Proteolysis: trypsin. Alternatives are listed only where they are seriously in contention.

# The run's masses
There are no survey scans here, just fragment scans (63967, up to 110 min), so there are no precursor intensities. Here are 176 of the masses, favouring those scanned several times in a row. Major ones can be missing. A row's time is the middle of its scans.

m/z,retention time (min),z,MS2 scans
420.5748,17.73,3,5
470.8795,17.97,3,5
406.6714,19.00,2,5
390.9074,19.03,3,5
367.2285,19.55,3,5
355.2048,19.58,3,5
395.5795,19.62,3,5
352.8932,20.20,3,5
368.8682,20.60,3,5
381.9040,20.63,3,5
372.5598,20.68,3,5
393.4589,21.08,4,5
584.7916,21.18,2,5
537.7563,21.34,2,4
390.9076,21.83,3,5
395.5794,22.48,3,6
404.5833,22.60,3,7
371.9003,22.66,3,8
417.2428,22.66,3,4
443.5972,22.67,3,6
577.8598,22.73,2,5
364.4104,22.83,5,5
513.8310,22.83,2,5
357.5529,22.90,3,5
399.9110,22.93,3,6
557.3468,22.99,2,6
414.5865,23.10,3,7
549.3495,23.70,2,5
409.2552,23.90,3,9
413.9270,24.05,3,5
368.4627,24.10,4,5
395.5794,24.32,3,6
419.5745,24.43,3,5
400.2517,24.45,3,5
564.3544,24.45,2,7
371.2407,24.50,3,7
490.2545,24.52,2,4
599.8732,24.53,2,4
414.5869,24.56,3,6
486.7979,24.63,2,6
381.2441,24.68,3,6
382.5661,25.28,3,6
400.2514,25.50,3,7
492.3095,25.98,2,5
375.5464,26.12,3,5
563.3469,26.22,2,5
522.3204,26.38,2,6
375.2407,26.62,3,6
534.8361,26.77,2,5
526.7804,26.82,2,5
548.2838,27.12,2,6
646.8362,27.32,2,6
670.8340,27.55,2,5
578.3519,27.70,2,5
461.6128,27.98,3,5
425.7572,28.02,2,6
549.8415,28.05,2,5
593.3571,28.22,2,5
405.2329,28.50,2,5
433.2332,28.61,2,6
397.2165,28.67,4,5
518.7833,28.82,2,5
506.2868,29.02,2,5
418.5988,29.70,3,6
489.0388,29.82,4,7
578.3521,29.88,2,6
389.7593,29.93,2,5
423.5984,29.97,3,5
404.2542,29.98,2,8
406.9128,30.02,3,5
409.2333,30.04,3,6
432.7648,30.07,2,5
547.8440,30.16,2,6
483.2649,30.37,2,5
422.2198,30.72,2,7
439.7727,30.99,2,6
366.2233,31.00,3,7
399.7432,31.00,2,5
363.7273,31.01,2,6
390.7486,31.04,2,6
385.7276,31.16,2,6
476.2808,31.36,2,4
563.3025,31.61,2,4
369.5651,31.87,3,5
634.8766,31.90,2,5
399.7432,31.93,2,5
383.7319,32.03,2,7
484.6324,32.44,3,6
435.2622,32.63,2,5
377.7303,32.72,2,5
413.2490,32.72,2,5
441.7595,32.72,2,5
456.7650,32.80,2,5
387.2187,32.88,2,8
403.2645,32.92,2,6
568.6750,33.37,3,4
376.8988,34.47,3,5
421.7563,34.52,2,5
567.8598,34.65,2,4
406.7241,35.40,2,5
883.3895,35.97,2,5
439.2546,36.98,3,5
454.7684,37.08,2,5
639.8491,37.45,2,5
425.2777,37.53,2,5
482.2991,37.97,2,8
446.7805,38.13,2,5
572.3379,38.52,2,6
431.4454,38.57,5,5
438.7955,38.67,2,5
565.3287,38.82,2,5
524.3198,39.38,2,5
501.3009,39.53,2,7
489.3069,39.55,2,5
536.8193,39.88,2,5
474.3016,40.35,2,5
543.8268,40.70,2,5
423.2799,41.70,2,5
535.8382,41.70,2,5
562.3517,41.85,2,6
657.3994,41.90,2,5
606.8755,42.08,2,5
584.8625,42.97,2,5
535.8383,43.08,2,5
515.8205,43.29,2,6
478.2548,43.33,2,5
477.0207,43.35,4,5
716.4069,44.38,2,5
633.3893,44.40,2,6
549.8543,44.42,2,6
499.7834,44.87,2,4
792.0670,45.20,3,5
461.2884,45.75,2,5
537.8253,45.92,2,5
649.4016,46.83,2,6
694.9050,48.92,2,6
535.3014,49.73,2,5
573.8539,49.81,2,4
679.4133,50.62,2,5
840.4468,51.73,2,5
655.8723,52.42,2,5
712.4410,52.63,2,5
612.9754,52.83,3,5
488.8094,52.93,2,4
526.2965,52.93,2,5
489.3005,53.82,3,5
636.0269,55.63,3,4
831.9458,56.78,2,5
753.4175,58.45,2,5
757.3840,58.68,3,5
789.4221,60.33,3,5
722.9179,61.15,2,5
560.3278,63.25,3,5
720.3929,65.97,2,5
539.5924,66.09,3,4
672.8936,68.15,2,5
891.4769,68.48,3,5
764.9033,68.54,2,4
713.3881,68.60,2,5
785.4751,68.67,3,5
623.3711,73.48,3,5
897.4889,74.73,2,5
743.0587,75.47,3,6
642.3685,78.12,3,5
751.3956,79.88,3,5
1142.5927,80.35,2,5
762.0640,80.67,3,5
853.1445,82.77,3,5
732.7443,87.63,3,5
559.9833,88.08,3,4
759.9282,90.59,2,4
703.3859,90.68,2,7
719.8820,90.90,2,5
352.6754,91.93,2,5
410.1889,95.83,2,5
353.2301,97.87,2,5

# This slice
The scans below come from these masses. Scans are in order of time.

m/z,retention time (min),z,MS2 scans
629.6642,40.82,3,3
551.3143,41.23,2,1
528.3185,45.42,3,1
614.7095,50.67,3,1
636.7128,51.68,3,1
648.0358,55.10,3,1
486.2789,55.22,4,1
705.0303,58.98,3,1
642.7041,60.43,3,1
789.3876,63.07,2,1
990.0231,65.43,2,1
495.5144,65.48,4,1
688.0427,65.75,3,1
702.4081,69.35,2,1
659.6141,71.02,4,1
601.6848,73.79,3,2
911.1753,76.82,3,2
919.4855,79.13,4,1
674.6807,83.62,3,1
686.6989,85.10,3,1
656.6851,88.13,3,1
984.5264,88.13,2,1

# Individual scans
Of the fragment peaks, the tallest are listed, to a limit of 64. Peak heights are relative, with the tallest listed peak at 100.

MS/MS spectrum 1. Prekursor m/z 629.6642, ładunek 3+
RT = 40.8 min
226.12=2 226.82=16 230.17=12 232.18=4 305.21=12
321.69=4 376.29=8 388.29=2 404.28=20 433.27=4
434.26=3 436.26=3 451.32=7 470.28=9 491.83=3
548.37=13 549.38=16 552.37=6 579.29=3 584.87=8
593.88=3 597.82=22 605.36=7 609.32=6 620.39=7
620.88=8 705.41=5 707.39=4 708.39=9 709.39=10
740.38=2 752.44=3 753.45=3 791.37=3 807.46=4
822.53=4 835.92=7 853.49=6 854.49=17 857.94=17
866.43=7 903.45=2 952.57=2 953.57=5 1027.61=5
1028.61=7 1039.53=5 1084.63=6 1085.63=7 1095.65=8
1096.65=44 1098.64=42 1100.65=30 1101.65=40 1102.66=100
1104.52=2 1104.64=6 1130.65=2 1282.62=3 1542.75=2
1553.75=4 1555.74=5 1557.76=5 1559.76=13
What each peak is: nothing assigned
Sequences that fit: unknown

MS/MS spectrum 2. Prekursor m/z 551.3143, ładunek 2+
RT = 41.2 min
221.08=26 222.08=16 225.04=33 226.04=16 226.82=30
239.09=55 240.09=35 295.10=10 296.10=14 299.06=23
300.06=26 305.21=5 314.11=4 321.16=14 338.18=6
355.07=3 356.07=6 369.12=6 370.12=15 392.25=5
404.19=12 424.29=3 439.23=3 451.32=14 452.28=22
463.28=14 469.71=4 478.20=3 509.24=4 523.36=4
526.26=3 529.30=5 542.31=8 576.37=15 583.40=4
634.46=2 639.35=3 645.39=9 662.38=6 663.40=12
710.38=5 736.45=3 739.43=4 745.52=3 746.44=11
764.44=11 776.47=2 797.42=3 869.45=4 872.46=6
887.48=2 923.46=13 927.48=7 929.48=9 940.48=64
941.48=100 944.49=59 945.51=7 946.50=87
What each peak is:
m/z 576.37: b3
m/z 321.16: y2-NH3
m/z 463.28: b2
m/z 663.40: b4
m/z 764.44: b5
m/z 746.44: b5-H2O
m/z 645.39: b4-H2O
m/z 542.31: p-H2O^2+
m/z 338.18: y2
m/z 392.25: b1
m/z 710.38: y6
m/z 305.21: cleaved tag
m/z 509.24: y4-NH3
m/z 526.26: y4
m/z 639.35: y5
m/z 439.23: y3
m/z 736.45: a5
Sequences that fit:
1) (+304.21)-SALSTYR 90%

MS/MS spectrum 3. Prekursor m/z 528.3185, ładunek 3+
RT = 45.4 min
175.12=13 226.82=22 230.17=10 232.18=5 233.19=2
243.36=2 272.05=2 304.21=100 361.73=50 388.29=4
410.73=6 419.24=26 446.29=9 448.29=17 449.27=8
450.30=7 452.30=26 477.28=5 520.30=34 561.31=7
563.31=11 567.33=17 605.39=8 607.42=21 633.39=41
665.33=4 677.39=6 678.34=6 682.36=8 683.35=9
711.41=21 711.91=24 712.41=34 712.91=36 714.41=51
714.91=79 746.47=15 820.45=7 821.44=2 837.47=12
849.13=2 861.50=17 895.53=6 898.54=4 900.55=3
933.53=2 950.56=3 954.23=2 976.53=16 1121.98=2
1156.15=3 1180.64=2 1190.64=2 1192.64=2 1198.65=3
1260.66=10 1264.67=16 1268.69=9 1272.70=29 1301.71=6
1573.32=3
What each peak is:
m/z 304.21: y2^2+
m/z 361.73: y3^2+
m/z 633.39: b4
m/z 520.30: b3
m/z 419.24: y4^2+
m/z 607.42: y2
m/z 861.50: b6
m/z 976.53: b7
m/z 746.47: b5
m/z 175.12: y1
m/z 837.47: y4
m/z 449.27: b2
m/z 605.39: a4
m/z 820.45: y4-NH3
m/z 410.73: y4-NH3^2+
m/z 950.56: y5
m/z 933.53: y5-NH3
Sequences that fit:
1) (+304.21)-GSALIN(+0.98)DK(+304.21)R 99%

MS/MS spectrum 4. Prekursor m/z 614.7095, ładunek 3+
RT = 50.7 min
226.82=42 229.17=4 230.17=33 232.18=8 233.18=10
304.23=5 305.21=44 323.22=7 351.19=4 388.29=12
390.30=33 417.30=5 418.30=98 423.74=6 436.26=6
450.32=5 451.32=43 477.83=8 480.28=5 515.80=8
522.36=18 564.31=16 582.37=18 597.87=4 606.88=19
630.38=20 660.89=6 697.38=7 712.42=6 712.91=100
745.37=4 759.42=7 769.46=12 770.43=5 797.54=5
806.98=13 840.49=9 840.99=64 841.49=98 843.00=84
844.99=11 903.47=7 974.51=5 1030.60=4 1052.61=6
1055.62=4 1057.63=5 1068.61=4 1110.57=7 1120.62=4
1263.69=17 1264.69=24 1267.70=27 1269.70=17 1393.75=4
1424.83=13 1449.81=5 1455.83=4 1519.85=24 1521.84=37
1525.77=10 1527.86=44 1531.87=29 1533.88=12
What each peak is:
m/z 712.91: y7^2+
m/z 418.30: b1
m/z 305.21: cleaved tag
m/z 451.32: y1
m/z 390.30: a1
m/z 630.38: b3
m/z 606.88: y5^2+
m/z 522.36: y2
m/z 1424.83: y7
m/z 477.83: y3^2+
m/z 903.47: internal PDEEK(+304.21)
m/z 759.42: b4
m/z 660.89: b6^2+
m/z 974.51: internal PDEEK(+304.21)A
m/z 597.87: y5-H2O^2+
Sequences that fit:
1) (+304.21)-LPDEEK(+304.21)AK(+304.21) 99%

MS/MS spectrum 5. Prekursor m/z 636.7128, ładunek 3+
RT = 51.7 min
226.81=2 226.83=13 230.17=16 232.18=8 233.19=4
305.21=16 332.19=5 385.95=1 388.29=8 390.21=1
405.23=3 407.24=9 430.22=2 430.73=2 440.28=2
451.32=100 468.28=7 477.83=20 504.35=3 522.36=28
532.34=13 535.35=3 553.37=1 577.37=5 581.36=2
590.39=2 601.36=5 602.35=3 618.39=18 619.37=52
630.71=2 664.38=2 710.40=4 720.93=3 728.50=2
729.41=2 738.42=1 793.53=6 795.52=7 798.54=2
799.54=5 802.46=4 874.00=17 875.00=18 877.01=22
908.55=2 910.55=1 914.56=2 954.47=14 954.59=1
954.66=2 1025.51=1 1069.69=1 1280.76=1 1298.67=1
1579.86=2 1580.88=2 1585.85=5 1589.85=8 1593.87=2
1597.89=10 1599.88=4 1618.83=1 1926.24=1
What each peak is:
m/z 451.32: y1
m/z 619.37: internal N(+0.98)AK(+304.21)
m/z 477.83: y3^2+
m/z 305.21: cleaved tag
m/z 954.47: b5
m/z 468.28: b1
m/z 710.40: b3
m/z 535.35: y4^2+
m/z 720.93: y7^2+
m/z 664.38: y6^2+
m/z 440.28: a1
m/z 630.71: p-H2O^3+
m/z 954.66: y3
m/z 581.36: b2
m/z 729.41: b7^2+
m/z 1025.51: b6
m/z 553.37: a2
m/z 1069.69: y4
Sequences that fit:
1) (+304.21)-YLEEN(+0.98)AK(+304.21)K(+304.21) 99%

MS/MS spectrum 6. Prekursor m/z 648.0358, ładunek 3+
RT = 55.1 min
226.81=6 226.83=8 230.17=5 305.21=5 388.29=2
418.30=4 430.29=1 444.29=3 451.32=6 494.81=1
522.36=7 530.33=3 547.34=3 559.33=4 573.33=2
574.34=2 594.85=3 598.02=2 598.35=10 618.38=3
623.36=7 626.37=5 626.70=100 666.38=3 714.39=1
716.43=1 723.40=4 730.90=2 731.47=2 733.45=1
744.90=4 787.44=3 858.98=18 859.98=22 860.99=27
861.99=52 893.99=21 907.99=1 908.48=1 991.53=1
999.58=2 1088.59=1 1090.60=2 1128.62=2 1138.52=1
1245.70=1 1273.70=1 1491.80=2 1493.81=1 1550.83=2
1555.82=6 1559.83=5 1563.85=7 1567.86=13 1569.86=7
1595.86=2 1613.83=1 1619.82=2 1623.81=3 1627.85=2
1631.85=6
What each peak is:
m/z 626.70: p-CH4SO^3+
m/z 522.36: y2
m/z 451.32: y1
m/z 305.21: cleaved tag
m/z 418.30: b1
m/z 618.38: b3
m/z 547.34: b2
m/z 444.29: b5^2+
m/z 573.33: b7^2+
m/z 731.47: b4
m/z 999.58: b6-NH3
m/z 1128.62: b7-NH3
m/z 733.45: y4-CH4SO
m/z 908.48: y5-H2O
m/z 1273.70: b8
Sequences that fit:
1) (+304.21)-LEALREEQM(+15.99)AK(+304.21) 90%

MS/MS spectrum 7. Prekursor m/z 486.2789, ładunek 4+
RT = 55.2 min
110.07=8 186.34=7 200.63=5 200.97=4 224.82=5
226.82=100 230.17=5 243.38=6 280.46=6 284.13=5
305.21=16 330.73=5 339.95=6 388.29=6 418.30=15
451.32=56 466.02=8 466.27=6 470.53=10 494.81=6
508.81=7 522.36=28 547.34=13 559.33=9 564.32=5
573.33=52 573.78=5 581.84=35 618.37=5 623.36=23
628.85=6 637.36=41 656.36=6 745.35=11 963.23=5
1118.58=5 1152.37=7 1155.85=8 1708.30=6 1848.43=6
The same neutral mass as scan 6, at another charge and at about the same time. Recurring here: scan 6's b1, b2, b3, b7^2+, y1 and y2.
What each peak is:
m/z 451.32: y1
m/z 573.33: b7^2+
m/z 637.36: b8^2+
m/z 522.36: y2
m/z 305.21: cleaved tag
m/z 418.30: b1
m/z 547.34: b2
m/z 508.81: b6^2+
m/z 628.85: b8-NH3^2+
m/z 618.37: b3
m/z 564.32: b7-H2O^2+
Sequences that fit:
1) (+304.21)-LEALREEQM(+15.99)AK(+304.21) 99%

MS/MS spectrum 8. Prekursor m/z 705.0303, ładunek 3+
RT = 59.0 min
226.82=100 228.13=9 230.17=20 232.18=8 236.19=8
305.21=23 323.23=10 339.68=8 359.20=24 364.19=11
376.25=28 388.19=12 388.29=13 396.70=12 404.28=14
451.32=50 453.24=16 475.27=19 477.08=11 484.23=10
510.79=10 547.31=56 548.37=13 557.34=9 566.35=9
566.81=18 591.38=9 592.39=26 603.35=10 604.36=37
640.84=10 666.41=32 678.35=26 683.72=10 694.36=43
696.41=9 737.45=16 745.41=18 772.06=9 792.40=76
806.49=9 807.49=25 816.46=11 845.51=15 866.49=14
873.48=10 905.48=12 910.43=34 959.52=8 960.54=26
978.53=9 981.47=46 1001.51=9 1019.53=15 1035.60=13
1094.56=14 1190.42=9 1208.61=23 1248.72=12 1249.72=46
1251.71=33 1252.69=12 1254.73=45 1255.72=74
What each peak is:
m/z 792.40: b5
m/z 547.31: b3
m/z 981.47: y9
m/z 694.36: y6
m/z 910.43: y8
m/z 376.25: b1
m/z 678.35: b4
m/z 1208.61: y11
m/z 305.21: cleaved tag
m/z 1019.53: b7
m/z 1094.56: y10
m/z 905.48: b6
m/z 484.23: y4
m/z 1001.51: b7-H2O
Sequences that fit:
1) (+304.21)-AGNMNINLASEPIGHDR 99%

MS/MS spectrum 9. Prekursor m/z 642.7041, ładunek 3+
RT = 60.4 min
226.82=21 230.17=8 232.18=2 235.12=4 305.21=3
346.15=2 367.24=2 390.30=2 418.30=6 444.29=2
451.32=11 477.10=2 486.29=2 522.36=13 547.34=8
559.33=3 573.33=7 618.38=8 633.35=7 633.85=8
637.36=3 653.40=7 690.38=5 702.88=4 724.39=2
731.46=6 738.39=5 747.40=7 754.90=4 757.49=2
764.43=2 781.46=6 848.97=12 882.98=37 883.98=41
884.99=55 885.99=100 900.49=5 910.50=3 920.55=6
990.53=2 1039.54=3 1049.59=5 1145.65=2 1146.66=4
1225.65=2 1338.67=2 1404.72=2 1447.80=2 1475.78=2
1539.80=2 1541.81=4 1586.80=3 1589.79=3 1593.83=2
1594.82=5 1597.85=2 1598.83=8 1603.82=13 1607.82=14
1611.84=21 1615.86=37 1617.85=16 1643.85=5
Relative to scan 6, this peptide measures about 16.00 Da lighter. Recurring here: scan 6's b1, b2, b3, b4, b5^2+, b7^2+, y1 and y2.
What each peak is:
m/z 522.36: y2
m/z 451.32: y1
m/z 547.34: b2
m/z 618.38: b3
m/z 653.40: y3
m/z 573.33: b7^2+
m/z 731.46: b4
m/z 418.30: b1
m/z 781.46: y4
m/z 690.38: y9^2+
m/z 738.39: b10^2+
m/z 754.90: y10^2+
m/z 702.88: b9^2+
m/z 305.21: cleaved tag
m/z 637.36: b8^2+
m/z 1039.54: y6
m/z 910.50: y5
m/z 390.30: a1
m/z 1145.65: b7
m/z 444.29: b5^2+
m/z 1475.78: b10
m/z 764.43: y4-NH3
Sequences that fit:
1) (+304.21)-LEALREEQMAK(+304.21) 99%

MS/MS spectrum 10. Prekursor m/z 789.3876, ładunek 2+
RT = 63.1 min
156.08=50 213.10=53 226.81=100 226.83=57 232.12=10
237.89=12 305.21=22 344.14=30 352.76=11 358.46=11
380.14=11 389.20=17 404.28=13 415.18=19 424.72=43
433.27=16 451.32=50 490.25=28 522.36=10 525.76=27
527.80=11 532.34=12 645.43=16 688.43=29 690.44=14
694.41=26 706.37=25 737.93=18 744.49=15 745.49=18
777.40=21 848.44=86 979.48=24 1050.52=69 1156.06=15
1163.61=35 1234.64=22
What each peak is:
m/z 848.44: b6
m/z 1050.52: b8
m/z 213.10: y2
m/z 156.08: y1
m/z 1163.61: b9
m/z 344.14: y3
m/z 706.37: b4
m/z 979.48: b7
m/z 305.21: cleaved tag
m/z 1234.64: b10
m/z 777.40: b5
m/z 415.18: y4
m/z 433.27: b1
Sequences that fit:
1) (+304.21)-QGTDAAMALAMGH 99%

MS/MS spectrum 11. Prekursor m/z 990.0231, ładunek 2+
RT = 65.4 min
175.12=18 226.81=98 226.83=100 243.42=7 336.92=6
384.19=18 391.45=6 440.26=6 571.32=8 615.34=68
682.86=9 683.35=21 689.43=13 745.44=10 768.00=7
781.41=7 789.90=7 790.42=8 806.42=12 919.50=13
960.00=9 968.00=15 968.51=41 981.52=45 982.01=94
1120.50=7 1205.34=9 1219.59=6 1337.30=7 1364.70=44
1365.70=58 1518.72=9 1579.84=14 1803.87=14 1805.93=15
What each peak is:
m/z 615.34: y5
m/z 1365.70: b10 M+1
m/z 981.52: p-NH3^2+
m/z 1364.70: b10
m/z 384.19: y3-NH3
m/z 175.12: y1
m/z 689.43: b3
m/z 682.86: b10^2+
m/z 1518.72: y14
m/z 781.41: b12-NH3^2+
m/z 1120.50: y10
m/z 1219.59: y11
Sequences that fit:
1) (+304.21)-RVEAVMAGMDITPER 90%

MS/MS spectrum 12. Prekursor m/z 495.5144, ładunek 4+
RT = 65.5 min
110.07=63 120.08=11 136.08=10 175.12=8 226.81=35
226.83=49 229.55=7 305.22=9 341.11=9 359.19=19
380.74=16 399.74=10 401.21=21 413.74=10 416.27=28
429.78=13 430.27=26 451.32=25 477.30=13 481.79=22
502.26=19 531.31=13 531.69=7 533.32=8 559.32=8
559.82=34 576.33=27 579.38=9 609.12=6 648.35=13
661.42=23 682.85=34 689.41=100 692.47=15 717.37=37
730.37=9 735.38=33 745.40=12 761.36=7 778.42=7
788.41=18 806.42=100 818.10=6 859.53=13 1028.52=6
The same neutral mass as scan 11, in a different charge state and at about the same time. Shared peaks include that scan's b3, b10^2+ and y1.
What each peak is:
m/z 689.41: b3
m/z 682.85: b10^2+
m/z 559.82: b8^2+
m/z 430.27: b5^2+
m/z 401.21: y3
m/z 502.26: y4
m/z 380.74: b4^2+
m/z 859.53: b5
m/z 531.31: b7^2+
m/z 305.22: cleaved tag
m/z 730.37: y6
m/z 175.12: y1
Sequences that fit:
1) (+304.21)-RVEAVMAGMDITPER 99%

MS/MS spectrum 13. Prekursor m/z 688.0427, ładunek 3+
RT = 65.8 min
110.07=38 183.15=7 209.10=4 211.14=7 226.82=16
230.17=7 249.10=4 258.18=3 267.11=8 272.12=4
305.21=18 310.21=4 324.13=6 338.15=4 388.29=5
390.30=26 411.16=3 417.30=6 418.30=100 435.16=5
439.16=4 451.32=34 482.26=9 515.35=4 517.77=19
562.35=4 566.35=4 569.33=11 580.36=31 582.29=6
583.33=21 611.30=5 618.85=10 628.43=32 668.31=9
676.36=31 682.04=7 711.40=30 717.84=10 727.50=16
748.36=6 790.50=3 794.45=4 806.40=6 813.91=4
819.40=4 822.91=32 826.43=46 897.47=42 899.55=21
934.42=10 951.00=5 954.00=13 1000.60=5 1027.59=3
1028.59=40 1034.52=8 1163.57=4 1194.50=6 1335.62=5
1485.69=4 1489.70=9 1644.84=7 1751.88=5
What each peak is:
m/z 418.30: b1
m/z 826.43: y4
m/z 897.47: y5
m/z 1028.59: b7
m/z 110.07: Imm-H
m/z 451.32: y1
m/z 822.91: y12^2+
m/z 628.43: b3
m/z 676.36: b10^2+
m/z 580.36: y2
m/z 711.40: y3
m/z 390.30: a1
m/z 583.33: b8^2+
m/z 899.55: b6
m/z 517.77: y6^2+
m/z 305.21: cleaved tag
m/z 727.50: b4
m/z 618.85: b9^2+
m/z 717.84: y10^2+
m/z 482.26: internal PIVGD
m/z 668.31: y9^2+
m/z 267.11: internal EH
m/z 1034.52: y6
m/z 682.04: p-H2O^3+
m/z 183.15: internal PI-CO
m/z 211.14: internal PI
m/z 582.29: y7^2+
m/z 324.13: internal HAD
m/z 806.40: b12^2+
m/z 1335.62: y9
m/z 611.30: internal PIVGDE
m/z 1000.60: a7
m/z 562.35: y2-H2O
m/z 272.12: internal VGD
m/z 515.35: b2
m/z 249.10: internal EH-H2O
m/z 310.21: internal PIV
m/z 439.16: internal GDEH
m/z 813.91: y12-H2O^2+
m/z 338.15: internal EHA
m/z 1163.57: y7
m/z 209.10: internal HA
Sequences that fit:
1) (+304.21)-IPIVGDEHADMEK(+304.21) 99%

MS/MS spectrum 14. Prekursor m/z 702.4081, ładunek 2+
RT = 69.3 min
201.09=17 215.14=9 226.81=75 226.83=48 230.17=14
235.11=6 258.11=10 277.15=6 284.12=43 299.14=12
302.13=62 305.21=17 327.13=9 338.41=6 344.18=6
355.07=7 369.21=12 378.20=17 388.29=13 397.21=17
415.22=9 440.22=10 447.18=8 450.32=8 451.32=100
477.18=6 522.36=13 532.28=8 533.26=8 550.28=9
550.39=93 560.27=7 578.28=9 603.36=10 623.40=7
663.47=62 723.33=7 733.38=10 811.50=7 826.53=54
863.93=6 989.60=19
What each peak is:
m/z 451.32: y1
m/z 550.39: y2
m/z 302.13: b3
m/z 663.47: y3
m/z 826.53: y4
m/z 284.12: b3-H2O
m/z 989.60: y5
m/z 397.21: b4-H2O
m/z 305.21: cleaved tag
m/z 378.20: internal TLY
m/z 201.09: b2
m/z 299.14: internal YY-CO
m/z 440.22: internal LYY
m/z 415.22: b4
m/z 550.28: a5
m/z 578.28: b5
m/z 215.14: internal TL
m/z 327.13: internal YY
m/z 560.27: b5-H2O
m/z 723.33: b6-H2O
m/z 344.18: internal ETL
m/z 277.15: internal LY
Sequences that fit:
1) AETLYYIVK(+304.21) 99%

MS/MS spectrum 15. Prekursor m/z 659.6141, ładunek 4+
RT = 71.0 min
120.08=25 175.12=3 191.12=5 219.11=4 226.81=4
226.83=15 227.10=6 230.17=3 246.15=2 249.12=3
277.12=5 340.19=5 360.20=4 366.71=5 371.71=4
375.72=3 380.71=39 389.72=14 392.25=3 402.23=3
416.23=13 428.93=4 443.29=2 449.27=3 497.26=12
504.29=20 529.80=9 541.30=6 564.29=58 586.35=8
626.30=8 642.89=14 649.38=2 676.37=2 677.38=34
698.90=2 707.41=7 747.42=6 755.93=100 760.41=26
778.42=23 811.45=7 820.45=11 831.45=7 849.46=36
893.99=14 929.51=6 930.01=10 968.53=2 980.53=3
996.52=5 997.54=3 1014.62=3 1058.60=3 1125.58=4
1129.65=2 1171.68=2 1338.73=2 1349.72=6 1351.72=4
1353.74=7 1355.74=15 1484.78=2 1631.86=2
What each peak is:
m/z 755.93: y10^2+
m/z 564.29: b3
m/z 849.46: b6
m/z 677.38: b4
m/z 760.41: b5-H2O
m/z 120.08: Imm-F
m/z 778.42: b5
m/z 504.29: y10^3+
m/z 893.99: y12^2+
m/z 642.89: y8^2+
m/z 497.26: y4
m/z 820.45: y11^2+
m/z 930.01: y13^2+ M+1
m/z 529.80: y6^2+
m/z 586.35: y7^2+
m/z 626.30: y5
m/z 831.45: b6-H2O
m/z 707.41: y9^2+
m/z 811.45: y11-H2O^2+
m/z 929.51: y13^2+
m/z 227.10: internal EP
m/z 747.42: y10-NH3^2+
m/z 340.19: internal PEL
m/z 277.12: internal FE
m/z 996.52: b7
m/z 191.12: internal AF-CO
m/z 1125.58: b8
m/z 360.20: y3
m/z 219.11: internal AF
m/z 428.93: y8^3+
m/z 1058.60: y6
m/z 175.12: y1
m/z 249.12: internal FE-CO
m/z 1014.62: internal PELLK(+304.21)E
m/z 449.27: b2
m/z 392.25: b1
m/z 649.38: a4
m/z 968.53: a7
m/z 246.15: y2
m/z 1171.68: y7
Sequences that fit:
1) (+304.21)-SGDLTAFEPELLK(+304.21)EHNAR 99%

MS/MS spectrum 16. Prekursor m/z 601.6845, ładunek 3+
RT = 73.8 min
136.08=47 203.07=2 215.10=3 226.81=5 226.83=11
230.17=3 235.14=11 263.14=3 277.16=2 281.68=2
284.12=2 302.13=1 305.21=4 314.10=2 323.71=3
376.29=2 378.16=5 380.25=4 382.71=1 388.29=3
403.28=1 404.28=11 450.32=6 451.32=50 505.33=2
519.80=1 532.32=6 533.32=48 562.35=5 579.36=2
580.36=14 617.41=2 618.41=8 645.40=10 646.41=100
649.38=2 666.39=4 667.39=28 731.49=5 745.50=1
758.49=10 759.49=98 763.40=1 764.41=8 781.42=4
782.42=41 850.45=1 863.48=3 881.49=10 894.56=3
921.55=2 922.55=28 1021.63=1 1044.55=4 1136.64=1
What each peak is:
m/z 646.41: b3
m/z 759.49: b4
m/z 451.32: y1
m/z 533.32: b2
m/z 136.08: Imm-Y
m/z 782.42: y4
m/z 667.39: y3
m/z 922.55: b5
m/z 580.36: y2
m/z 404.28: b1
m/z 235.14: internal YV-CO
m/z 881.49: y5
m/z 618.41: a3
m/z 764.41: y4-H2O
m/z 731.49: a4
m/z 562.35: y2-H2O
m/z 378.16: internal YVD
m/z 305.21: cleaved tag
m/z 1044.55: y6
m/z 215.10: internal VD
m/z 263.14: internal YV
m/z 894.56: a5
m/z 863.48: y5-H2O
m/z 649.38: y3-H2O
m/z 277.16: internal IY
m/z 376.29: a1
m/z 281.68: y2-H2O^2+
m/z 203.07: internal DS
m/z 505.33: a2
m/z 284.12: internal VDS-H2O
m/z 302.13: internal VDS
m/z 1021.63: b6
m/z 1136.64: b7
m/z 382.71: y4-H2O^2+
Sequences that fit:
1) (+304.21)-VEIIYVDSEK(+304.21) 99%

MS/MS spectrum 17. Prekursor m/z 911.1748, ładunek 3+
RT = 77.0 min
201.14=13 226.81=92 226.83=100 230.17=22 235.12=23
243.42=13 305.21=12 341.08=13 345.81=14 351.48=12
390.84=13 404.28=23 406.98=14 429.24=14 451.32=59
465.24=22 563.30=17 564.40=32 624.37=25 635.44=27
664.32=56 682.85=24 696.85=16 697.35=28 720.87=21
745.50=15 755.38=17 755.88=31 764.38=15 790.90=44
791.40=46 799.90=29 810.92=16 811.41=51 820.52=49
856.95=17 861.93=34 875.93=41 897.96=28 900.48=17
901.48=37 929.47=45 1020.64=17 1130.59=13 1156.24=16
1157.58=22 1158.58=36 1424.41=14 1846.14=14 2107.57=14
What each peak is:
m/z 451.32: y1
m/z 664.32: b9^2+
m/z 820.52: y5
m/z 791.40: b12-NH3^2+
m/z 929.47: b5
m/z 790.90: b12-H2O^2+
m/z 564.40: y2
m/z 755.88: b11-NH3^2+
m/z 799.90: b12^2+
m/z 897.96: b14-H2O^2+
m/z 635.44: y3
m/z 465.24: b5^2+
m/z 720.87: b10^2+
m/z 755.38: b11-H2O^2+
m/z 563.30: b2
m/z 1020.64: y7
m/z 764.38: b11^2+
m/z 305.21: cleaved tag
Sequences that fit:
1) (+304.21)-EEQHTPVSDISALTVGQALK(+304.21) 99%

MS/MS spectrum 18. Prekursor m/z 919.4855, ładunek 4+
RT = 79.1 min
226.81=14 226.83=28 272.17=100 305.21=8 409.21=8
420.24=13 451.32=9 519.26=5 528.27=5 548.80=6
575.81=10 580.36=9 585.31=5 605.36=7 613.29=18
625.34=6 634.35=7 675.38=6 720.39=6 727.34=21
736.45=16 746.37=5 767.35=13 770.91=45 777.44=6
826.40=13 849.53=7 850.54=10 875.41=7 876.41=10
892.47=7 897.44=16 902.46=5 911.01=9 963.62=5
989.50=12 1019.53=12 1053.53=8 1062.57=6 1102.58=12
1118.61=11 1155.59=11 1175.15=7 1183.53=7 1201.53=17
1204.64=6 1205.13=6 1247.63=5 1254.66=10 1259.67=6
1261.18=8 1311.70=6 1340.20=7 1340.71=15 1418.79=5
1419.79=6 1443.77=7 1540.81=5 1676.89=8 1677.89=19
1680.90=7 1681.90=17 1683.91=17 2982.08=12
What each peak is:
m/z 272.17: y2
m/z 727.34: y6
m/z 613.29: y5
m/z 897.44: y8
m/z 1340.71: b23^2+ M+1
m/z 826.40: y7
m/z 1118.61: b18^2+
m/z 575.81: b8-H2O^2+
m/z 1053.53: y10
m/z 1261.18: b21^2+
m/z 305.21: cleaved tag
m/z 634.35: b9^2+
m/z 1175.15: b19^2+
m/z 892.47: b6
m/z 605.36: internal DGK(+304.21)
m/z 1340.20: b23^2+
m/z 625.34: b9-H2O^2+
m/z 777.44: b5
m/z 1419.79: b11-H2O
m/z 720.39: internal DGK(+304.21)D
m/z 1311.70: b22^2+
m/z 528.27: b7^2+
m/z 519.26: b7-H2O^2+
Sequences that fit:
1) TADGK(+304.21)DYLVVATTRPETLLGDTGVAVNPEDPR 90%

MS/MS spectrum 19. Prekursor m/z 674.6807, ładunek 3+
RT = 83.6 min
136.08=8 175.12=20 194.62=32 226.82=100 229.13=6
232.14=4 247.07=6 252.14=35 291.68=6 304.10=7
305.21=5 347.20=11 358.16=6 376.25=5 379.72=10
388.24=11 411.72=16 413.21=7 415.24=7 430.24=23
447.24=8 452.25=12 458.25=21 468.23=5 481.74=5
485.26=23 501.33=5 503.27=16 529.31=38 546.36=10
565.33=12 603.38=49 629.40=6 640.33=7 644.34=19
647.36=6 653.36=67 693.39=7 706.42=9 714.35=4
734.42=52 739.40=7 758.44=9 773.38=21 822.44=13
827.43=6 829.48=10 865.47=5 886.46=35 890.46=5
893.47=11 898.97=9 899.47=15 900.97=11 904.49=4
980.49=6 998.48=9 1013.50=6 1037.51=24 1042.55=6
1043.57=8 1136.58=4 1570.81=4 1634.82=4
What each peak is:
m/z 734.42: b5
m/z 603.38: b4
m/z 529.31: y5
m/z 886.46: y8
m/z 1037.51: b8
m/z 430.24: y4
m/z 773.38: y7
m/z 175.12: y1
m/z 644.34: y6
m/z 546.36: b3
m/z 706.42: a5
m/z 413.21: y4-NH3
m/z 304.10: internal MDG
m/z 980.49: b7
m/z 1042.55: y10
m/z 358.16: internal LEN(+0.98)
m/z 376.25: b1
m/z 305.21: cleaved tag
m/z 865.47: b6
m/z 1136.58: b9
Sequences that fit:
1) (+304.21)-AGLGMMDGVLEN(+0.98)VPSAR 99%

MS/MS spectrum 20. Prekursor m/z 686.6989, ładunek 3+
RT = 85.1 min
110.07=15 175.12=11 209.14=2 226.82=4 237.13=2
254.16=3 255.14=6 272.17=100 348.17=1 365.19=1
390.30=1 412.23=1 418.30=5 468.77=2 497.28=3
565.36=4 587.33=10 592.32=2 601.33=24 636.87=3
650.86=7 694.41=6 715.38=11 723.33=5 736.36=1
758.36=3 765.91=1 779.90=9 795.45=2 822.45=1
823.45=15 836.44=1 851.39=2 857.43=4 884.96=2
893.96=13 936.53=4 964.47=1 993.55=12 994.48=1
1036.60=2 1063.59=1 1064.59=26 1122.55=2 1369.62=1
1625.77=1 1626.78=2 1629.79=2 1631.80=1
What each peak is:
m/z 272.17: y2
m/z 1064.59: b7
m/z 601.33: b8^2+
m/z 110.07: Imm-H
m/z 823.45: b4
m/z 893.96: b13^2+
m/z 993.55: b6
m/z 175.12: y1
m/z 715.38: b10^2+
m/z 779.90: b11^2+
m/z 650.86: b9^2+
m/z 694.41: b3
m/z 255.14: y2-NH3
m/z 418.30: b1
m/z 936.53: b5
m/z 565.36: b2
m/z 857.43: y7
m/z 758.36: y6
m/z 254.16: y2-H2O
m/z 1036.60: a7
m/z 237.13: internal HV
m/z 884.96: b13-H2O^2+
m/z 592.32: b8-H2O^2+
m/z 209.14: internal HV-CO
m/z 1122.55: y10
m/z 795.45: a4
m/z 836.44: b12^2+
m/z 390.30: a1
m/z 365.19: internal GAHV
Sequences that fit:
1) (+304.21)-LFEELGAHVEELDPR 99%

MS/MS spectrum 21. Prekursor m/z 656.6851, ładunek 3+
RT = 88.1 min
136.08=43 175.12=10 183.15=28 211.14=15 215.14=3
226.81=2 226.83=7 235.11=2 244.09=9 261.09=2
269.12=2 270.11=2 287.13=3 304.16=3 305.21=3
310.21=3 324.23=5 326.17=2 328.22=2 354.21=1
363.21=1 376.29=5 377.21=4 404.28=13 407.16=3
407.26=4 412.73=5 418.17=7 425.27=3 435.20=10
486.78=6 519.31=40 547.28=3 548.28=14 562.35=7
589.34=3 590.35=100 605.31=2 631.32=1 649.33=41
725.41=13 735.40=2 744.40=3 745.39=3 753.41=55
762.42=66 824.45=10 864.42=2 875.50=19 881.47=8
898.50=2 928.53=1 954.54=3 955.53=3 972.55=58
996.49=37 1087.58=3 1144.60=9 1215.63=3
What each peak is:
m/z 590.35: b3
m/z 762.42: y6
m/z 972.55: y8
m/z 753.41: b4
m/z 136.08: Imm-Y
m/z 649.33: y5
m/z 519.31: b2
m/z 996.49: b7
m/z 183.15: internal PI-CO
m/z 875.50: y7
m/z 211.14: internal PI
m/z 548.28: y4
m/z 725.41: a4
m/z 404.28: b1
m/z 824.45: b5
m/z 175.12: y1
m/z 435.20: y3
m/z 1144.60: y10
m/z 244.09: internal AGD
m/z 881.47: b6
m/z 562.35: a3
m/z 418.17: y3-NH3
m/z 486.78: y8^2+
m/z 376.29: a1
m/z 324.23: internal PIL
m/z 744.40: y6-H2O
m/z 305.21: cleaved tag
m/z 407.16: internal YAGD
m/z 425.27: internal PILT
m/z 304.16: y2
m/z 1215.63: y11
m/z 955.53: y8-NH3
m/z 954.54: y8-H2O
m/z 215.14: internal LT
m/z 1087.58: y9
m/z 287.13: y2-NH3
m/z 310.21: internal ILT-H2O
m/z 745.39: y6-NH3
m/z 270.11: internal GDP
m/z 328.22: internal ILT
m/z 235.11: internal AY
m/z 261.09: internal ME
m/z 735.40: b4-H2O
m/z 326.17: internal DPI
m/z 631.32: y5-H2O
Sequences that fit:
1) (+304.21)-VDAYAGDPILTLMER 99%

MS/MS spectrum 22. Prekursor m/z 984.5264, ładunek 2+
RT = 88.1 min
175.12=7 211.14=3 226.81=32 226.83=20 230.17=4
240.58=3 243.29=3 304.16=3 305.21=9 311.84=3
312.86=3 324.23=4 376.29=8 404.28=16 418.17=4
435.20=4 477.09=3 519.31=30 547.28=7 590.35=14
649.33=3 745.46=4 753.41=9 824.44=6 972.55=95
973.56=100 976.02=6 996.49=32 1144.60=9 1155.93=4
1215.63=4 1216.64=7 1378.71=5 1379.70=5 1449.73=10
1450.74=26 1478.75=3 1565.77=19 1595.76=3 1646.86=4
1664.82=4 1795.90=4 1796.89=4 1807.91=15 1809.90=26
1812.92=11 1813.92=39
Same neutral mass as scan 21, in a different charge state and at about the same time. Recurring here: that scan's b7, y1, y2, y3, y5, y8, y10 and y11.
What each peak is:
m/z 973.56: y8 M+1
m/z 972.55: y8
m/z 996.49: b7
m/z 519.31: b2
m/z 404.28: b1
m/z 590.35: b3
m/z 1449.73: y13
m/z 305.21: cleaved tag
m/z 753.41: b4
m/z 1144.60: y10
m/z 376.29: a1
m/z 175.12: y1
m/z 824.44: b5
m/z 976.02: p-NH3^2+
m/z 1379.70: y12 M+1
m/z 1378.71: y12
m/z 1215.63: y11
m/z 1646.86: b13-H2O
m/z 418.17: y3-NH3
m/z 435.20: y3
m/z 324.23: internal PIL
m/z 649.33: y5
m/z 304.16: y2
m/z 211.14: internal PI
Sequences that fit:
1) (+304.21)-VDAYAGDPILTLMER 99%

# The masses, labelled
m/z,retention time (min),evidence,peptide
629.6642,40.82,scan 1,unassigned
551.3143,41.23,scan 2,(+304.21)-SALSTYR
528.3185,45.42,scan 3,(+304.21)-GSALIN(+0.98)DK(+304.21)R
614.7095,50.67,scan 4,(+304.21)-LPDEEK(+304.21)AK(+304.21)
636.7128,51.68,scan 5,(+304.21)-YLEEN(+0.98)AK(+304.21)K(+304.21)
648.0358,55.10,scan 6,(+304.21)-LEALREEQM(+15.99)AK(+304.21)
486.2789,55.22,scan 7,(+304.21)-LEALREEQM(+15.99)AK(+304.21)
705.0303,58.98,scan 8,(+304.21)-AGNMNINLASEPIGHDR
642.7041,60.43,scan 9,(+304.21)-LEALREEQMAK(+304.21)
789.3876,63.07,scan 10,(+304.21)-QGTDAAMALAMGH
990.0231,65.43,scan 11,(+304.21)-RVEAVMAGMDITPER
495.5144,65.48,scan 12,(+304.21)-RVEAVMAGMDITPER
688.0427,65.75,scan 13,(+304.21)-IPIVGDEHADMEK(+304.21)
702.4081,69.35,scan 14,AETLYYIVK(+304.21)
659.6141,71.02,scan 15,(+304.21)-SGDLTAFEPELLK(+304.21)EHNAR
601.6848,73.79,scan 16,(+304.21)-VEIIYVDSEK(+304.21)
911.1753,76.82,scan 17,(+304.21)-EEQHTPVSDISALTVGQALK(+304.21)
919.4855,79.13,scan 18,TADGK(+304.21)DYLVVATTRPETLLGDTGVAVNPEDPR
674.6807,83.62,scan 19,(+304.21)-AGLGMMDGVLEN(+0.98)VPSAR
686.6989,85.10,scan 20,(+304.21)-LFEELGAHVEELDPR
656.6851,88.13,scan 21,(+304.21)-VDAYAGDPILTLMER
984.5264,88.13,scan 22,(+304.21)-VDAYAGDPILTLMER